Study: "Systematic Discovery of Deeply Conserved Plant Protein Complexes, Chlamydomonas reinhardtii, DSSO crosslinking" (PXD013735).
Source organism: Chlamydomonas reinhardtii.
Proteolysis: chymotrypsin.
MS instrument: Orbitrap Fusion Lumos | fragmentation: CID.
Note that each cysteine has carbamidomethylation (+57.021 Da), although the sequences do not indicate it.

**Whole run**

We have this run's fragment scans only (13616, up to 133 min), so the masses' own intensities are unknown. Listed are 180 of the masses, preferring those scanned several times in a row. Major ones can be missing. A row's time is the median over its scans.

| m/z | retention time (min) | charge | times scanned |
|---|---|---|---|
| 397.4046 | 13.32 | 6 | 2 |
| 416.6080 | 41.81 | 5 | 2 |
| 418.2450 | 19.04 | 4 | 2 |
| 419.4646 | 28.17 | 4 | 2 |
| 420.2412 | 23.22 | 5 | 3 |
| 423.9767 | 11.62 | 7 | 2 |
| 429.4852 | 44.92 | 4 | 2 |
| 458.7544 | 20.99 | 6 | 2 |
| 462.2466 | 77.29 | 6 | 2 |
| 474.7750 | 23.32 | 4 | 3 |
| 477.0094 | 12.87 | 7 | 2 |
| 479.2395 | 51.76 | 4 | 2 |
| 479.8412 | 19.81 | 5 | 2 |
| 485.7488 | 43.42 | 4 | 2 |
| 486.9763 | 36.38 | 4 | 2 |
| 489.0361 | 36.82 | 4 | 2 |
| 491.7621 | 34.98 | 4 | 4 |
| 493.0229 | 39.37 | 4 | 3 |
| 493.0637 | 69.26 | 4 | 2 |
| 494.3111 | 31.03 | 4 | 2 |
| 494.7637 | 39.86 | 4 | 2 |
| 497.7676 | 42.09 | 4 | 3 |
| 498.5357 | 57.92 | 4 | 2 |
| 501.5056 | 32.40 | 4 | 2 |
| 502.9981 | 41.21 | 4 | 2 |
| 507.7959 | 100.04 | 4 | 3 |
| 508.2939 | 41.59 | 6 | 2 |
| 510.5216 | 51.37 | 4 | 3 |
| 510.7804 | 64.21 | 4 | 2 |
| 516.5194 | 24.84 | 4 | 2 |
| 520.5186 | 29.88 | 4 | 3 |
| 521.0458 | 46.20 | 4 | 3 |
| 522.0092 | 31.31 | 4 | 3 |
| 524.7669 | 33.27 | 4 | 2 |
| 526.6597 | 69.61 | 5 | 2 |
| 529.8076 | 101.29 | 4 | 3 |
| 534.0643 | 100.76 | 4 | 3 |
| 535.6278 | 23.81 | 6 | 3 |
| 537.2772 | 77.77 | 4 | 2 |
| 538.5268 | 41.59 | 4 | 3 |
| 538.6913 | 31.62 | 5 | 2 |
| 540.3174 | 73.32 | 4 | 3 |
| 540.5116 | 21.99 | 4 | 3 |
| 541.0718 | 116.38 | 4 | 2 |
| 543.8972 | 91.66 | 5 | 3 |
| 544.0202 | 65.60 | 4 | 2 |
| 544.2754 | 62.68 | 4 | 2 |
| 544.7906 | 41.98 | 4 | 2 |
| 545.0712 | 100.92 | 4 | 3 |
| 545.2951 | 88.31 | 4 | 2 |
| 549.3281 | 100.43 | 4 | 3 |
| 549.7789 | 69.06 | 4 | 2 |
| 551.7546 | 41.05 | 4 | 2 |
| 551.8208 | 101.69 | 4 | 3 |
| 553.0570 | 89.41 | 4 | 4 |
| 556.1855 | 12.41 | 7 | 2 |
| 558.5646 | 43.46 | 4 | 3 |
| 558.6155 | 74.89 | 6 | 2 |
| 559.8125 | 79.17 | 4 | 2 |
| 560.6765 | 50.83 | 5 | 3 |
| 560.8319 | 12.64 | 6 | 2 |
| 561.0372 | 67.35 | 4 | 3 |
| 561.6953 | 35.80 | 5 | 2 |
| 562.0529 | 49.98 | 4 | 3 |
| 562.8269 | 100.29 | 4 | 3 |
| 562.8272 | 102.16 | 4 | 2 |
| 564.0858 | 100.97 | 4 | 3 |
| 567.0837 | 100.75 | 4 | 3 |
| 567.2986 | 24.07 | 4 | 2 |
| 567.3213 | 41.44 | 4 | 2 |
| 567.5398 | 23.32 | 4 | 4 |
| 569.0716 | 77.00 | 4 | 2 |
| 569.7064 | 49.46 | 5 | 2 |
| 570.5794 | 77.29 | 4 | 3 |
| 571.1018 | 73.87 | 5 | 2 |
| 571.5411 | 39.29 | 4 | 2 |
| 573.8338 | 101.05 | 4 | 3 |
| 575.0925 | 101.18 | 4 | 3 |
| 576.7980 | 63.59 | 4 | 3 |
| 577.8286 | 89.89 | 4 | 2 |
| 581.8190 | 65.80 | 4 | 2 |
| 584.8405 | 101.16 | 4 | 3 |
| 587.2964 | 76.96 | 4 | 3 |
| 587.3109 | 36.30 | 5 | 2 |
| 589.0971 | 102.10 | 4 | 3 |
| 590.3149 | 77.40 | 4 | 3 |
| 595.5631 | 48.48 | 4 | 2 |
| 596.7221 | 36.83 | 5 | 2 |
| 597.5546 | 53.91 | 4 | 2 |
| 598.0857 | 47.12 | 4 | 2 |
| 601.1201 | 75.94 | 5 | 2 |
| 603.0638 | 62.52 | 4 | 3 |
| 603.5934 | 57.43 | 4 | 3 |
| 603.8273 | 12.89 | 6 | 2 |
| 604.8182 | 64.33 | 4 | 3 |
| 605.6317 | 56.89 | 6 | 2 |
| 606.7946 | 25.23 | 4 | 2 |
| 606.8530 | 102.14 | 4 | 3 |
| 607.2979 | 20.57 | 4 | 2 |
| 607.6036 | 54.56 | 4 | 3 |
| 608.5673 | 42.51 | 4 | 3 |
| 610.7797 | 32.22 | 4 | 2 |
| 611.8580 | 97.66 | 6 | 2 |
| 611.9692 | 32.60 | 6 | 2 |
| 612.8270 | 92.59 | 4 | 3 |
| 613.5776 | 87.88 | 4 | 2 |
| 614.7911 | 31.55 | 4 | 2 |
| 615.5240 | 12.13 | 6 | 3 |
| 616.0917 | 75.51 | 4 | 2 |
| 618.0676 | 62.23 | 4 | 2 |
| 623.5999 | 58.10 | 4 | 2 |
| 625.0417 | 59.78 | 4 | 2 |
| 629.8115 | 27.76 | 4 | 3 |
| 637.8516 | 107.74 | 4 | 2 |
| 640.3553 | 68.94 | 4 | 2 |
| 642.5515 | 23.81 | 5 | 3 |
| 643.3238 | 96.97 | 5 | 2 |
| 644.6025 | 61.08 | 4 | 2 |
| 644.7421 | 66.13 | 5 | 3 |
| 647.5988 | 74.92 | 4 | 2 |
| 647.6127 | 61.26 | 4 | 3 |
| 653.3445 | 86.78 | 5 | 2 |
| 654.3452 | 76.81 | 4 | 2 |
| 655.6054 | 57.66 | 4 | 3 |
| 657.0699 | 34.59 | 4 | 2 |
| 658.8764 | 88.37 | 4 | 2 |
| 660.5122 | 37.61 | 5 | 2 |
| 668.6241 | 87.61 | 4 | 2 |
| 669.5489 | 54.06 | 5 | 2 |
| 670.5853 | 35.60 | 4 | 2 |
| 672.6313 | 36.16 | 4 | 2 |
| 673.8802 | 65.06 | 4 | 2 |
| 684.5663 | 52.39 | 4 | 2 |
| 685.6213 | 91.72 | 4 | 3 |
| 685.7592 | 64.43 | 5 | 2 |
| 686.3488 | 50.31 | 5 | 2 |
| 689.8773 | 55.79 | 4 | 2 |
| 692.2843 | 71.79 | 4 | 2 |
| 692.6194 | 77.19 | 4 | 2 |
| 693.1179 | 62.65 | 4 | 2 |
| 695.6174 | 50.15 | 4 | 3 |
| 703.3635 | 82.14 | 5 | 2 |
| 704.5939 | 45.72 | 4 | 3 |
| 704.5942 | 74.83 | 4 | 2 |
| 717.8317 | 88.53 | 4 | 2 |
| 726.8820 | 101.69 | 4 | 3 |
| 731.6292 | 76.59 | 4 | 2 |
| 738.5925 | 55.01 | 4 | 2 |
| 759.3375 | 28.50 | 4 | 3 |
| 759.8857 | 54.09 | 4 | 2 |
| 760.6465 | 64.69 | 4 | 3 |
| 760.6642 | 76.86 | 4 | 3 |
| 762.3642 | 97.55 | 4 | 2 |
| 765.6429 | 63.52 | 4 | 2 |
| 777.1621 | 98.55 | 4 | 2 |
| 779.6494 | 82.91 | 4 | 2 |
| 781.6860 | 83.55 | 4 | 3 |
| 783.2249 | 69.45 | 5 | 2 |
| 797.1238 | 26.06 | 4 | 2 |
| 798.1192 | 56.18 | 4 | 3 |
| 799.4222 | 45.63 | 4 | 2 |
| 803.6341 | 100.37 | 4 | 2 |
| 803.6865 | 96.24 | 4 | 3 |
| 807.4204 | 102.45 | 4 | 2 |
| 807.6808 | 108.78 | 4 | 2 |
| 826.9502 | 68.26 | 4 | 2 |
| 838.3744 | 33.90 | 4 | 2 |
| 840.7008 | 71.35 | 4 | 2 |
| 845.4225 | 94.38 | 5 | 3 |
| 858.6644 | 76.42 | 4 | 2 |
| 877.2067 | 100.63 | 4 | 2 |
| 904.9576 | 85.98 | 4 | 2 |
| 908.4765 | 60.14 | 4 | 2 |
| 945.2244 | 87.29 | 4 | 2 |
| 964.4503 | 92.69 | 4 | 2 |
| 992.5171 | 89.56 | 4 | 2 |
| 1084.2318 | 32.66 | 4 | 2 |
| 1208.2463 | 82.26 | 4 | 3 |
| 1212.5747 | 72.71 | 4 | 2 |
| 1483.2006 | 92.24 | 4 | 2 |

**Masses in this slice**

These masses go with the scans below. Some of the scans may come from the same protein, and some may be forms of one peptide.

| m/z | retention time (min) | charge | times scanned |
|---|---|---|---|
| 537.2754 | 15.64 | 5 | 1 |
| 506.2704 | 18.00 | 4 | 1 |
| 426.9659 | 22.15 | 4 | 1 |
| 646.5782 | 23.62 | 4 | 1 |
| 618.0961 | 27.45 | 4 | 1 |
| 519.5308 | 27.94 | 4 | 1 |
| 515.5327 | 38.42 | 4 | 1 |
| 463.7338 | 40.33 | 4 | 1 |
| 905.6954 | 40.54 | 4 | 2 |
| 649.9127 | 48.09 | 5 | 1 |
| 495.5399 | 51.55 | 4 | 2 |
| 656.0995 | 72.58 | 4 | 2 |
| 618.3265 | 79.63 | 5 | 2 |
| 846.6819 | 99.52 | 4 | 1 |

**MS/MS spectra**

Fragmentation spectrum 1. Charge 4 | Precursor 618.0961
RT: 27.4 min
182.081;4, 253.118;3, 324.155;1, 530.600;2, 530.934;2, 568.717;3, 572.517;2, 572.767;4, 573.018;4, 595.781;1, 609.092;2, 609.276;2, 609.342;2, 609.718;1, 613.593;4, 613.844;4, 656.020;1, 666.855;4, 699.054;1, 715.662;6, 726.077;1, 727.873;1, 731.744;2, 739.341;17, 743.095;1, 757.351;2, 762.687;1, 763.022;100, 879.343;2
Match: IYVKGKVVQPKQPDHTESRLF 60%
Protein: Uncharacterized protein (CHLRE_11g478800v5, A0A2K3D8I4), if the peptide is right
Matched peaks:
- precursor-18(4+), 613.59
- precursor-17(4+), 613.84
- y17(3+), 656.02
- y12(2+), 727.87
- y19(3+), 731.74

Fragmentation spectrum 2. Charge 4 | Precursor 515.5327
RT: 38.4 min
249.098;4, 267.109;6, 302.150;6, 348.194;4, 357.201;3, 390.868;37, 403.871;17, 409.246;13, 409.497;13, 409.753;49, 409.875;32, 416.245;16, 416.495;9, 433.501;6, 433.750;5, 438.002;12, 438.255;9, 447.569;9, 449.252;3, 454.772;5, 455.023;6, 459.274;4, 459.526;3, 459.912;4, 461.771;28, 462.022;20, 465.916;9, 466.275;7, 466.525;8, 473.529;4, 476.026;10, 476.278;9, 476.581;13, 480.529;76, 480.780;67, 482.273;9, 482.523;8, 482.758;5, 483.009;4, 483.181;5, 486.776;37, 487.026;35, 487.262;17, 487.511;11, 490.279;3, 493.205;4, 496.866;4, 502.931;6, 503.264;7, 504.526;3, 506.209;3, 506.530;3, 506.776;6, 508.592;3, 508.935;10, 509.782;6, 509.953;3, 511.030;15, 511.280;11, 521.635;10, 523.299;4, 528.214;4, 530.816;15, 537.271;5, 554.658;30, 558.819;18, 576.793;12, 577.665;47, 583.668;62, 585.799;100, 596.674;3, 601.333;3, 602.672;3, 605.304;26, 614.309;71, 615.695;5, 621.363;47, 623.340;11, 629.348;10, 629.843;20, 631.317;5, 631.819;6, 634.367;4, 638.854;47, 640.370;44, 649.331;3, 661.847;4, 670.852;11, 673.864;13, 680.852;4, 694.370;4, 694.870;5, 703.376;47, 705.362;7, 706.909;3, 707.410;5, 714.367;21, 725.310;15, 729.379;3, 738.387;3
Match: DARLKETEAQRTGIMARL 90%
Protein: Uncharacterized protein (CHLRE_11g478800v5, A0A2K3D8I4)
Matched peaks:
- b6-18(2+), 348.19
- b6(2+), 357.20
- y8(2+), 459.27
- y17(4+), 486.78
- y17(4+) M+1, 487.03
- y4, 490.28
- precursor-18(4+), 511.03
- precursor-17(4+), 511.28
- y9(2+), 523.30
- y10(2+), 558.82
- y11(2+), 623.34
- y12(2+), 673.86
- y13-18(2+), 729.38
- y13(2+), 738.39

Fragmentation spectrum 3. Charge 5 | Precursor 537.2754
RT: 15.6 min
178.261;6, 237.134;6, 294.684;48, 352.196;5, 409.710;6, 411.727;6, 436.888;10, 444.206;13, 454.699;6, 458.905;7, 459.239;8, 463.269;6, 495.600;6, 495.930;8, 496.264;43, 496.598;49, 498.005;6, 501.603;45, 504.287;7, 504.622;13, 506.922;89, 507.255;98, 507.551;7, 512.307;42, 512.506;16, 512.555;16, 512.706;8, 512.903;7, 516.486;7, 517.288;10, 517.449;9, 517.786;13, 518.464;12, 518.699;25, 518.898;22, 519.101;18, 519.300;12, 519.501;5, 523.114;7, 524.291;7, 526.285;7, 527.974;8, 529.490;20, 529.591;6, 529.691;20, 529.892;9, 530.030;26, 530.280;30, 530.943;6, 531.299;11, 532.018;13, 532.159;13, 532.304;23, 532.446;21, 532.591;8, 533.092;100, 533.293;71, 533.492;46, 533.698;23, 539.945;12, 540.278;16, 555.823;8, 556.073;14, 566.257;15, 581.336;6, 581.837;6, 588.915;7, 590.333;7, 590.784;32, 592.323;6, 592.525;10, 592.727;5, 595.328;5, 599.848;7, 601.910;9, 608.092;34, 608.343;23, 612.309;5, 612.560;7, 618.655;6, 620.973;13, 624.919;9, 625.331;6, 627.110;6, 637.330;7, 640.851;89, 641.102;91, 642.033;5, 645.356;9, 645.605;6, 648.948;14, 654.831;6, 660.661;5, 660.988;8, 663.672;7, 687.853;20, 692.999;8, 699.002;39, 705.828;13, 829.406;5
Match: HVEAEKKGADDKPTKTEDDVKRW 90%
Protein: SKP1-like protein (CHLRE_12g501200v5, A8IJ79)
Matched peaks:
- b2, 237.13
- y4(2+), 294.68
- y5(2+), 352.20
- y6(2+), 409.71
- b7(2+), 411.73
- b12(3+), 436.89
- y11(3+), 458.91
- y11(3+) M+1, 459.24
- y12(3+), 501.60
- y13(3+), 539.95
- y13(3+) M+1, 540.28
- b5, 566.26
- b11(2+), 590.78
- y16(3+), 620.97
- b12(2+), 654.83
- b18(3+), 660.66
- y17(3+), 663.67
- y11(2+), 687.85
- b19(3+), 699.00

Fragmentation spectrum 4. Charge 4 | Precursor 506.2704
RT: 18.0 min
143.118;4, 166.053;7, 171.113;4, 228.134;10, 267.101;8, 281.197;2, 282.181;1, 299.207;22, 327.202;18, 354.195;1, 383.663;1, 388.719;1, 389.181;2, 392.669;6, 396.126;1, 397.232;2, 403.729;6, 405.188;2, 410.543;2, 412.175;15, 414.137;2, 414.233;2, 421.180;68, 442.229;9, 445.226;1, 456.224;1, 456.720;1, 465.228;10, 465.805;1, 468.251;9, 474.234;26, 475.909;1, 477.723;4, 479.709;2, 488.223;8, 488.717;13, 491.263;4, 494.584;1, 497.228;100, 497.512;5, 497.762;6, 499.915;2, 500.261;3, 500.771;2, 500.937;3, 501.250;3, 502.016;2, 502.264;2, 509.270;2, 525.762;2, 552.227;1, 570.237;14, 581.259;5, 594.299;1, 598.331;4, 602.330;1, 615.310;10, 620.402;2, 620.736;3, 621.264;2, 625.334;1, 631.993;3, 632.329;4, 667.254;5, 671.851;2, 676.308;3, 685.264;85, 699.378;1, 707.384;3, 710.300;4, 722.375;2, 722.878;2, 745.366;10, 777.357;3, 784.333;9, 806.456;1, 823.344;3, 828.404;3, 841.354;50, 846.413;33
Match: KLAHETLPDQEEKRVQT 40%
Protein: Uncharacterized protein (CHLRE_11g478800v5, A0A2K3D8I4), if the peptide is right
Matched peaks:
- b7-17(2+), 388.72
- b7(2+), 397.23
- y10(3+), 410.54
- y8-18(2+), 500.26
- precursor-17(4+), 502.02
- precursor-17(4+) M+1, 502.26
- y8(2+), 509.27
- y15(3+), 594.30
- y10(2+), 615.31
- y16(3+), 631.99
- y16(3+) M+1, 632.33
- y11(2+), 671.85
- y12(2+), 722.38
- y12(2+) M+1, 722.88
- y14-18(2+), 846.41

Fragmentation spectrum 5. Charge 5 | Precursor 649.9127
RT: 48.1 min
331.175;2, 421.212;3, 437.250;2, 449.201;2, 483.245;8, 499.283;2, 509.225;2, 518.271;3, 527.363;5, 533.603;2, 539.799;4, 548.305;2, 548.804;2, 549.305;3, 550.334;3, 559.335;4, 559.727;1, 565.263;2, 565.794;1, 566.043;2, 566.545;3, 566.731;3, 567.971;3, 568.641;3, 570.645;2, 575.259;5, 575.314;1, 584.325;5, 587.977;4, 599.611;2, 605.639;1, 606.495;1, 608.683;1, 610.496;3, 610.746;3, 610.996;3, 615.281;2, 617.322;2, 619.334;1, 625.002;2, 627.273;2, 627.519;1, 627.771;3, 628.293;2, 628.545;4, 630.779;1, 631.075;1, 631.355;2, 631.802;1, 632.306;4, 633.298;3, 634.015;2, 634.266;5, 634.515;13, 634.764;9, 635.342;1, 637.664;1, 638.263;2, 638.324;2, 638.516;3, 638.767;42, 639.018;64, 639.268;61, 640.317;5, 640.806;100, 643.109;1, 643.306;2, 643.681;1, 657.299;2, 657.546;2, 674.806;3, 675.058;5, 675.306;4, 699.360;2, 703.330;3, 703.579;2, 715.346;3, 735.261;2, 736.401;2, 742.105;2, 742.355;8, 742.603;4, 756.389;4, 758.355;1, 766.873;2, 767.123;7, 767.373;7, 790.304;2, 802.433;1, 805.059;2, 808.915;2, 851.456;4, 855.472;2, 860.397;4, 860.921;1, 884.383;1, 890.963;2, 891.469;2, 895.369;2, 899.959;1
Match: AAKSGRM(+15.99)AAEAIVEGSANGTKM(+15.99)CGEDAIRVY 45%; DGDRGRDRSRDRDRDRSWDRDRDRR 10%
Another sequence also explains some of the peaks.
Protein: Geranylgeranyl diphosphate reductase, chloroplastic (CHLRE_01g050950v5, A8HNE8), if the peptide is right
Matched peaks for the leading candidate:
- y3, 437.25
- y4, 550.33
- y6, 736.40
- y13(2+), 758.36
- b17(2+), 808.92

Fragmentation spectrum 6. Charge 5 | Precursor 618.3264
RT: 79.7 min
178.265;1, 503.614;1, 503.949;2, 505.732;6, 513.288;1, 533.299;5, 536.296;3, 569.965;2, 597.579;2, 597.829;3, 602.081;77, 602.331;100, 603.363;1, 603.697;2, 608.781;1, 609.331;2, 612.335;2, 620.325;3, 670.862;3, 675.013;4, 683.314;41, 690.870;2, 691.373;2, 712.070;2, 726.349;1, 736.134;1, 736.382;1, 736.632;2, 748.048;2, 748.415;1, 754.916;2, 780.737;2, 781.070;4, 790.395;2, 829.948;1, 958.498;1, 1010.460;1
Match: RYFTDPAERESVKKSIDAFVKSVTGEK 90%
Protein: Cyanobacterial aminoacyl-tRNA synthetase CAAD domain-containing protein (CHLRE_10g433950v5, A8IAW5)
Matched peaks:
- y14(3+), 503.61
- y14(3+) M+1, 503.95
- b14(3+), 569.97
- y6, 620.33
- b17(3+), 675.01
- b5, 683.31
- y13(2+), 690.87
- y13(2+) M+1, 691.37
- b12(2+), 726.35
- y7, 748.42
- y14(2+), 754.92
- b20(3+), 780.74
- b20(3+) M+1, 781.07
- b13(2+), 790.40

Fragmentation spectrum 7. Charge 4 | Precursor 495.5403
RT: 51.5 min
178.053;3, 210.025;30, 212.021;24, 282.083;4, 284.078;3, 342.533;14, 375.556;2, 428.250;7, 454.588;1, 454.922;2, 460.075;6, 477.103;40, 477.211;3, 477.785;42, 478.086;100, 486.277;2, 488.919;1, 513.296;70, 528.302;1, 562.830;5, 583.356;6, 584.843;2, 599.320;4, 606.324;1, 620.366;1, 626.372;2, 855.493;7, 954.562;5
Match: TGVKAVDALVPIGRGQREL 60%
Protein: ATP synthase subunit alpha (atpA, Q96550), if the peptide is right
Matched peaks:
- y9(3+), 342.53
- y10(3+), 375.56
- b9(2+), 428.25
- b10(2+), 477.79
- y9(2+), 513.30
- y10(2+), 562.83
- b9, 855.49
- b10, 954.56

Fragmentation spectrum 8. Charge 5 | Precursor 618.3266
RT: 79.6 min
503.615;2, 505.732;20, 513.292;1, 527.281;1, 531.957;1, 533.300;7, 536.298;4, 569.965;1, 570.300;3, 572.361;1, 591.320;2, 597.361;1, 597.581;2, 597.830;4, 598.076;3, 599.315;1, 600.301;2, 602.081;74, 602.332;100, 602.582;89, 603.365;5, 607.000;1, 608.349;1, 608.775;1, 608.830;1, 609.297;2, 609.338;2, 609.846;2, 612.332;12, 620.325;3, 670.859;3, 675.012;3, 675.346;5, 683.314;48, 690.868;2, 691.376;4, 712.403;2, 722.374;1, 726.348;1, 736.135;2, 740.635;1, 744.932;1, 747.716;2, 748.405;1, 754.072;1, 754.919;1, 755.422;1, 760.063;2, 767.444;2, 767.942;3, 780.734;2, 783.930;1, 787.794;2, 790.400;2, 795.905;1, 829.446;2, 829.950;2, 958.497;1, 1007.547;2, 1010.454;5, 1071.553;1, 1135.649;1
The same precursor as scan 6 and at about the same time. Shared peaks include that scan's b13(2+), b14(3+), b17(3+), b20(3+), y6, y13(2+), y14(2+) and y14(3+).
Match: RYFTDPAERESVKKSIDAFVKSVTGEK 90%
Protein: Cyanobacterial aminoacyl-tRNA synthetase CAAD domain-containing protein (CHLRE_10g433950v5, A8IAW5)
Matched peaks:
- y14(3+), 503.62
- b14(3+), 569.97
- y17(3+), 608.35
- y6, 620.33
- b17(3+), 675.01
- b17(3+) M+1, 675.35
- b5, 683.31
- y13(2+), 690.87
- y13(2+) M+1, 691.38
- b12(2+), 726.35
- b19(3+), 747.72
- y14(2+), 754.92
- y14(2+) M+1, 755.42
- b20(3+), 780.73
- b13(2+), 790.40

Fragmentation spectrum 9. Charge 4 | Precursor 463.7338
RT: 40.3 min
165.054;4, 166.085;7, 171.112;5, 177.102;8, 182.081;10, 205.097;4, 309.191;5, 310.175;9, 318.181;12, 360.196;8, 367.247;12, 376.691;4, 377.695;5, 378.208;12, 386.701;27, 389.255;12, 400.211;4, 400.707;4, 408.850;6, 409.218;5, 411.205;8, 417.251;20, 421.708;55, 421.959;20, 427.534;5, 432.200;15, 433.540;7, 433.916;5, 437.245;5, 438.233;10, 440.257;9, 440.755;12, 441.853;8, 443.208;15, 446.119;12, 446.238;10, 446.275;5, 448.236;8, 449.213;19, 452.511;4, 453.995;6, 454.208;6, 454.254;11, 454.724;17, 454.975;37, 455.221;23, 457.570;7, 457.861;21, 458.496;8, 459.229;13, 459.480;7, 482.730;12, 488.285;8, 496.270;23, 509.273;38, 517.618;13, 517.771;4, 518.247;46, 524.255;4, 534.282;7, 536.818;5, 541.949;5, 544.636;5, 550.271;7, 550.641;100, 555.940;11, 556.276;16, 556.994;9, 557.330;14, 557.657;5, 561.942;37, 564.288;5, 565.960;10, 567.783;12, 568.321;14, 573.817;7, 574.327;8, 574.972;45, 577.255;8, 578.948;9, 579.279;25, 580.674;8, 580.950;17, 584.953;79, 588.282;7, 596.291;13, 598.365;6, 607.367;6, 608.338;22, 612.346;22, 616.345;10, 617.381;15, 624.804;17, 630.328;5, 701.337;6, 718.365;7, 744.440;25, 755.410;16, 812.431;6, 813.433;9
Match: VSRFNGGVAPDHSKSFF 99%
Protein: Crossover junction endonuclease MUS81-like HHH domain-containing protein (CHLRE_09g388726v5, A0A2K3DDZ0)
Matched peaks:
- y1, 166.09
- y6(2+), 376.69
- b8-18(2+), 400.21
- b8-17(2+), 400.71
- b8(2+), 409.22
- precursor-18(4+), 459.23
- precursor-17(4+), 459.48
- y8(2+), 482.73
- y9(2+), 518.25
- y15(3+), 555.94
- y15(3+) M+1, 556.28
- y10(2+), 567.78
- y16(3+), 584.95
- y11(2+), 596.29
- y12(2+), 624.80
- b7-17, 701.34
- b7, 718.37

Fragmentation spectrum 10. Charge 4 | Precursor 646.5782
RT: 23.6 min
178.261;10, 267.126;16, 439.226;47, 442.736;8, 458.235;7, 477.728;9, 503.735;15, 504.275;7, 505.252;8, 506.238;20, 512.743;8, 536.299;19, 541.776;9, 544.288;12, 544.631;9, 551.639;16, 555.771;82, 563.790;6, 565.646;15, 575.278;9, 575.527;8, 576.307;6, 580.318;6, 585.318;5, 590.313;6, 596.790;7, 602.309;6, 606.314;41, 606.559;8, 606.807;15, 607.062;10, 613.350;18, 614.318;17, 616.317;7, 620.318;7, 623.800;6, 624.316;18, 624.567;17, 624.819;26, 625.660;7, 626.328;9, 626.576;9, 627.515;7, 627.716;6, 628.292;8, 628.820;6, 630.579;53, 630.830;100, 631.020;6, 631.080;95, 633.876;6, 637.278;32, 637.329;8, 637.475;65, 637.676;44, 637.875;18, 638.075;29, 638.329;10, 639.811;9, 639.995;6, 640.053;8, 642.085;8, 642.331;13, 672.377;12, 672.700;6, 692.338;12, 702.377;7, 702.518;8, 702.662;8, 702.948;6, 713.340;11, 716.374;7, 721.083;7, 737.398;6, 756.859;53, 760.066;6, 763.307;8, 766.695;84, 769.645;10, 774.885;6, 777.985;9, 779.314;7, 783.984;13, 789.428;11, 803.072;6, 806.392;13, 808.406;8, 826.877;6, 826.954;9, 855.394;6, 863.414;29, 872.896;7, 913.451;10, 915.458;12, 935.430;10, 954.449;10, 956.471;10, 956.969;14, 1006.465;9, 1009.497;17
Match: RSVNSKSVNVSFGSKANEERVM(+15.99)AA 90%
Protein: Geranylgeranyl diphosphate reductase, chloroplastic (CHLRE_01g050950v5, A8HNE8)
Matched peaks:
- y9(2+), 503.74
- b10(2+), 536.30
- b5, 544.29
- precursor-64(4+), 630.58
- precursor-64(4+) M+1, 630.83
- precursor-64(4+) M+2, 631.08
- y12(2+), 639.81
- precursor-18(4+), 642.09
- precursor-17(4+), 642.33
- b6, 672.38
- y6, 692.34
- y13(2+), 713.34
- b14-18(2+), 716.37
- y14(2+), 756.86
- b15(2+), 789.43
- y15(2+), 806.39
- b22(3+), 808.41
- y16(2+), 863.41
- y8, 935.43
- y18(2+), 956.47
- y18(2+) M+1, 956.97
- y9, 1006.47

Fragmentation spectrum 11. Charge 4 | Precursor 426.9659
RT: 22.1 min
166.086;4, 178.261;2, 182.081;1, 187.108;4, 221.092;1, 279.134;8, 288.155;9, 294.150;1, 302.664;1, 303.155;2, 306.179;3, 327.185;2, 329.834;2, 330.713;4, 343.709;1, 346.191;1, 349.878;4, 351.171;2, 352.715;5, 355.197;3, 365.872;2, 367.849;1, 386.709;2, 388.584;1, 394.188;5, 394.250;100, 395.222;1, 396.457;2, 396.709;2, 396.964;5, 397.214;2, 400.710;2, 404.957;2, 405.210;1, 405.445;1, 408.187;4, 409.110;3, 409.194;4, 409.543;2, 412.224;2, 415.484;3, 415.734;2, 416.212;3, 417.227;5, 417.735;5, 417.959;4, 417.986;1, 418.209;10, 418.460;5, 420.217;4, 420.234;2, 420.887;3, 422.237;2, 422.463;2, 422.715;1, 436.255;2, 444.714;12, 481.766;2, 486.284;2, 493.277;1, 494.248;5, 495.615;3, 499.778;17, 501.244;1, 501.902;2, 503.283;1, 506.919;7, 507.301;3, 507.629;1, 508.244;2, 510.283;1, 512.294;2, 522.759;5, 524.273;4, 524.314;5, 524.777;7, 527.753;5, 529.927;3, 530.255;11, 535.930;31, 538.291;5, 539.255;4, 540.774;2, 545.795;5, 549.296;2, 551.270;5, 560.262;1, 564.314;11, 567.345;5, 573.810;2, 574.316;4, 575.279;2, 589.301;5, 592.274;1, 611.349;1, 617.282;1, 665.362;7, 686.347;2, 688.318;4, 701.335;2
Relative to scan 9, this peptide measures about 147.07 Da lighter. The peaks in common include that scan's y1. Shifted by that mass, divided by the ion's charge: scan 9's y6(2+) to 303.16 (y5(2+) here), y8(2+) to 409.19 (y7(2+) here), y9(2+) to 444.71 (y8(2+) here), y10(2+) to 494.25 (y9(2+) here), y11(2+) to 522.76 (y10(2+) here).
Match: VSRFNGGVAPDHSKSF 99%
Protein: Crossover junction endonuclease MUS81-like HHH domain-containing protein (CHLRE_09g388726v5, A0A2K3DDZ0)
Matched peaks:
- y1, 166.09
- b2, 187.11
- b5-17(2+), 294.15
- b5(2+), 302.66
- y5(2+), 303.16
- y9(3+), 329.83
- b7-17(2+), 351.17
- y11(3+), 367.85
- b8-17(2+), 400.71
- y7(2+), 409.19
- precursor-18(4+), 422.46
- precursor-17(4+), 422.72
- y8(2+), 444.71
- y9(2+), 494.25
- y14(3+), 506.92
- y10(2+), 522.76
- y15(3+), 535.93
- y11(2+), 551.27
- b7-17, 701.34

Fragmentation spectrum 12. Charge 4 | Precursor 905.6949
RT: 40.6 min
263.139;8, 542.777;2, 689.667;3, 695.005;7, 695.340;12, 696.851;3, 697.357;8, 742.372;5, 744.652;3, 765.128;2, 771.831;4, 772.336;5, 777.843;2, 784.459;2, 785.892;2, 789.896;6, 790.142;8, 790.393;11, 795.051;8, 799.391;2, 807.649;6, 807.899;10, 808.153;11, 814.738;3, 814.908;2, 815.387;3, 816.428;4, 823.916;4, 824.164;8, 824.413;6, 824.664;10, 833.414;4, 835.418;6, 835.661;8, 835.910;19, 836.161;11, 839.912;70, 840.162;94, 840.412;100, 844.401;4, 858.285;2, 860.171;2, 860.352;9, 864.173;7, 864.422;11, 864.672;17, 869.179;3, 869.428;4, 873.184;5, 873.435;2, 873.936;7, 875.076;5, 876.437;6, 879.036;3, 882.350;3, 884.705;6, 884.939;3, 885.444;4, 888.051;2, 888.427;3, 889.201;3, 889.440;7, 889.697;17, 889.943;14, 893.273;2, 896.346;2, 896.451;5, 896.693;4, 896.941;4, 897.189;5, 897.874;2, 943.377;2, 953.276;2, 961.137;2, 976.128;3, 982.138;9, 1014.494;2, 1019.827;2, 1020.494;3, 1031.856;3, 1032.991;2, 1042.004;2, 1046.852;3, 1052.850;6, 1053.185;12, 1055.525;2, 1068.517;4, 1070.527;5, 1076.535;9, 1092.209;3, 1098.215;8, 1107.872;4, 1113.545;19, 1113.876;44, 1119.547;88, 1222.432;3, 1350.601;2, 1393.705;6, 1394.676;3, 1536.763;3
Match: EERQKQREQRDAERQDETKAIM(+15.99)GDIVAEPF at M+1 90%
Protein: Uncharacterized protein (CHLRE_11g478800v5, A0A2K3D8I4)
Matched peaks:
- y2, 263.14
- b8(2+), 542.78
- b16(3+), 695.01
- b16(3+) M+1, 695.34
- b11(2+), 742.37
- y7, 790.39
- b13-18(2+), 833.41
- y29(4+), 873.18
- y29(4+) M+1, 873.44
- precursor-64(4+), 889.44
- precursor-64(4+) M+1, 889.70
- precursor-64(4+) M+2, 889.94
- b24(3+), 982.14
- b25(3+), 1019.83
- y18(2+), 1032.99
- b16(2+), 1042.00
- b26(3+), 1052.85
- b26(3+) M+1, 1053.19
- y19(2+), 1068.52
- b27(3+), 1076.54
- b28(3+), 1119.55
- y14, 1536.76

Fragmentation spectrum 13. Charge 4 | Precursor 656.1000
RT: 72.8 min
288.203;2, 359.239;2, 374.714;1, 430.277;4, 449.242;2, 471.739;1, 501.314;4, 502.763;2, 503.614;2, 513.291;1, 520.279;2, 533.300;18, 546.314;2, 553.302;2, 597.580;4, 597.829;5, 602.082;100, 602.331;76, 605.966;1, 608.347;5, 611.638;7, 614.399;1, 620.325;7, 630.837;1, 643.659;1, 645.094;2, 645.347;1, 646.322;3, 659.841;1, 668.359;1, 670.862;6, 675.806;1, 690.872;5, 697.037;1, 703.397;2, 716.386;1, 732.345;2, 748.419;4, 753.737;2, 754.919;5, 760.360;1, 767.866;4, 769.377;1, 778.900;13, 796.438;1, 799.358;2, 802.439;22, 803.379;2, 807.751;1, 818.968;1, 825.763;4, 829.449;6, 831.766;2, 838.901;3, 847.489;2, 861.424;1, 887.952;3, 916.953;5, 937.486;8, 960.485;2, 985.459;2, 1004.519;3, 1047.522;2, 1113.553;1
Relative to scan 6, the neutral mass is about 466.22 Da lighter. Shared peaks include scan 6's y6, y7, y13(2+), y14(2+) and y14(3+).
Match: TDPAERESVKKSIDAFVKSVTGEK 99%
Protein: Cyanobacterial aminoacyl-tRNA synthetase CAAD domain-containing protein (CHLRE_10g433950v5, A8IAW5)
Matched peaks:
- y7(2+), 374.71
- y14(3+), 503.61
- y15(3+), 546.31
- y22(4+), 602.08
- y22(4+) M+1, 602.33
- y17(3+), 608.35
- y6, 620.33
- y23(4+), 630.84
- y13(2+), 690.87
- b19(3+), 697.04
- y19(3+), 703.40
- y7, 748.42
- y14(2+), 754.92
- b14(2+), 778.90
- b7, 799.36
- y22(3+), 802.44
- y15(2+), 818.97
- b23(3+), 825.76
- y8, 847.49
- b16(2+), 887.95
- b17(2+), 937.49
- b9, 985.46
- b10, 1113.55

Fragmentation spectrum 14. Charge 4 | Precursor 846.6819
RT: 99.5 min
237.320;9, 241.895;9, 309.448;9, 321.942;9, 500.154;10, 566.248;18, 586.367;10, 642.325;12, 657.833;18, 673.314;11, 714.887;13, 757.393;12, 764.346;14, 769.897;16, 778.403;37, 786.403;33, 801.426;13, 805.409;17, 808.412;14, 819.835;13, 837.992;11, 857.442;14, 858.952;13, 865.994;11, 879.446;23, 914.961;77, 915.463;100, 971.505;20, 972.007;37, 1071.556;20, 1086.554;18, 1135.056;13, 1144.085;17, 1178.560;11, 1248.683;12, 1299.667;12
Match: KESNDVIAQLDTQIAAANAVLDEAKAKADSHF 90%
Protein: Uncharacterized protein (CHLRE_11g478800v5, A0A2K3D8I4)
Matched peaks:
- b12(2+), 657.83
- b6, 673.31
- b14-17(2+), 769.90
- b14(2+), 778.40
- b7, 786.40
- b15-17(2+), 805.41
- y15(2+), 808.41
- b8, 857.44
- y17(2+), 879.45
- y18(2+), 914.96
- y18(2+) M+1, 915.46
- y19(2+), 971.51
- y19(2+) M+1, 972.01
- y22-17(2+), 1135.06
- y25(2+), 1299.67

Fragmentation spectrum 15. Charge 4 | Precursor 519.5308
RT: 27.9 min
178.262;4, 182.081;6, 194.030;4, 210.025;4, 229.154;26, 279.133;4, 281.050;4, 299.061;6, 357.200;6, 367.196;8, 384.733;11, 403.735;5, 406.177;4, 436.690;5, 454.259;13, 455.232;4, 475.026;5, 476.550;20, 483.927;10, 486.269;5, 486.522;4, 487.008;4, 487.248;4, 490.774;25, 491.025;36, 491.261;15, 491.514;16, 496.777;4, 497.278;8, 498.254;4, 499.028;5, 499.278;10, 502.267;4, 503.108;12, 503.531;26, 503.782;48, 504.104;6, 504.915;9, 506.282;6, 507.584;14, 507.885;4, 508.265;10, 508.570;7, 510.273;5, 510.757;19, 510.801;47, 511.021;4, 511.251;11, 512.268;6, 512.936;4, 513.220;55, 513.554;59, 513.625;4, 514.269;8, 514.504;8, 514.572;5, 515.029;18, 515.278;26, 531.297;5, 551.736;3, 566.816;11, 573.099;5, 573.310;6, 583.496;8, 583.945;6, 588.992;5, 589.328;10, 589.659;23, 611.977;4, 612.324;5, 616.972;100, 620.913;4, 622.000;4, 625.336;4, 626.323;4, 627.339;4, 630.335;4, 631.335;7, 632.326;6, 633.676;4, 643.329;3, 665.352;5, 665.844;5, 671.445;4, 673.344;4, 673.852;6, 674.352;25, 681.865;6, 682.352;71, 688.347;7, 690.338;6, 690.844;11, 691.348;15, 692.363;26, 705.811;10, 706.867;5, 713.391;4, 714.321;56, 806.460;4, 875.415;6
Against scan 2, this peptide measures about 15.99 Da heavier. Shared peaks include scan 2's b6(2+). Moved by the same mass, divided by the ion's charge: that scan's y4 to 506.28, y9(2+) to 531.30, y10(2+) to 566.82, y11(2+) to 631.34, y12(2+) to 681.87.
Match: DARLKETEAQRTGIM(+15.99)ARL 90%
Protein: Uncharacterized protein (CHLRE_11g478800v5, A0A2K3D8I4)
Matched peaks:
- b6(2+), 357.20
- y17(4+), 490.77
- y17(4+) M+1, 491.03
- precursor-64(4+), 503.53
- precursor-64(4+) M+1, 503.78
- y4, 506.28
- precursor-18(4+), 515.03
- precursor-17(4+), 515.28
- y9(2+), 531.30
- y10(2+), 566.82
- y11(2+), 631.34
- y12-17(2+), 673.34
- y12(2+), 681.87
- b6, 713.39

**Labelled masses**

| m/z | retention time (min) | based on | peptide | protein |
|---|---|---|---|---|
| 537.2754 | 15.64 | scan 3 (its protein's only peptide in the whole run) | HVEAEKKGADDKPTKTEDDVKRW | SKP1-like protein (A8IJ79) (rests on one peptide) |
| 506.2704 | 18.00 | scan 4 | KLAHETLPDQEEKRVQT (only a guess) | Uncharacterized protein (A0A2K3D8I4), if the peptide is right |
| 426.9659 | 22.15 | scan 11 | VSRFNGGVAPDHSKSF | Crossover junction endonuclease MUS81-like HHH domain-containing protein (A0A2K3DDZ0) |
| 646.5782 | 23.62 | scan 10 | RSVNSKSVNVSFGSKANEERVM(+15.99)AA | Geranylgeranyl diphosphate reductase, chloroplastic (A8HNE8) |
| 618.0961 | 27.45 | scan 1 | IYVKGKVVQPKQPDHTESRLF (uncertain) | Uncharacterized protein (A0A2K3D8I4), if the peptide is right |
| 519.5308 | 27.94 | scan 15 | DARLKETEAQRTGIM(+15.99)ARL | Uncharacterized protein (A0A2K3D8I4) |
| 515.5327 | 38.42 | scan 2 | DARLKETEAQRTGIMARL | Uncharacterized protein (A0A2K3D8I4) |
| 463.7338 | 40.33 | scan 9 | VSRFNGGVAPDHSKSFF | Crossover junction endonuclease MUS81-like HHH domain-containing protein (A0A2K3DDZ0) |
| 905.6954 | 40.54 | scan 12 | EERQKQREQRDAERQDETKAIM(+15.99)GDIVAEPF at M+1 | Uncharacterized protein (A0A2K3D8I4) |
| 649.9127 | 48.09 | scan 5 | AAKSGRM(+15.99)AAEAIVEGSANGTKM(+15.99)CGEDAIRVY (only a guess) | Geranylgeranyl diphosphate reductase, chloroplastic (A8HNE8), if the peptide is right |
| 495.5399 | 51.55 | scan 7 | TGVKAVDALVPIGRGQREL (uncertain) | atpA, if the peptide is right |
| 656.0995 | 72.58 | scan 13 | TDPAERESVKKSIDAFVKSVTGEK | Cyanobacterial aminoacyl-tRNA synthetase CAAD domain-containing protein (A8IAW5) |
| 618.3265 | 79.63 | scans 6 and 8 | RYFTDPAERESVKKSIDAFVKSVTGEK | Cyanobacterial aminoacyl-tRNA synthetase CAAD domain-containing protein (A8IAW5) |
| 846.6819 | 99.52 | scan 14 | KESNDVIAQLDTQIAAANAVLDEAKAKADSHF | Uncharacterized protein (A0A2K3D8I4) |

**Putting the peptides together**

- Scans 2, 12, 14 and 15: 3 peptides of Uncharacterized protein (CHLRE_11g478800v5, A0A2K3D8I4). These scans cover residues 194-243 and 301-330 of its 678 residues. Scans 1 and 4 may belong here too.
- Scans 6, 8 and 13: 2 peptides of Cyanobacterial aminoacyl-tRNA synthetase CAAD domain-containing protein (CHLRE_10g433950v5, A8IAW5). These scans cover residues 125-151 of its 151 residues.
- Scans 9 and 11: 2 peptides of Crossover junction endonuclease MUS81-like HHH domain-containing protein (CHLRE_09g388726v5, A0A2K3DDZ0). These scans cover residues 189-205 of its 370 residues.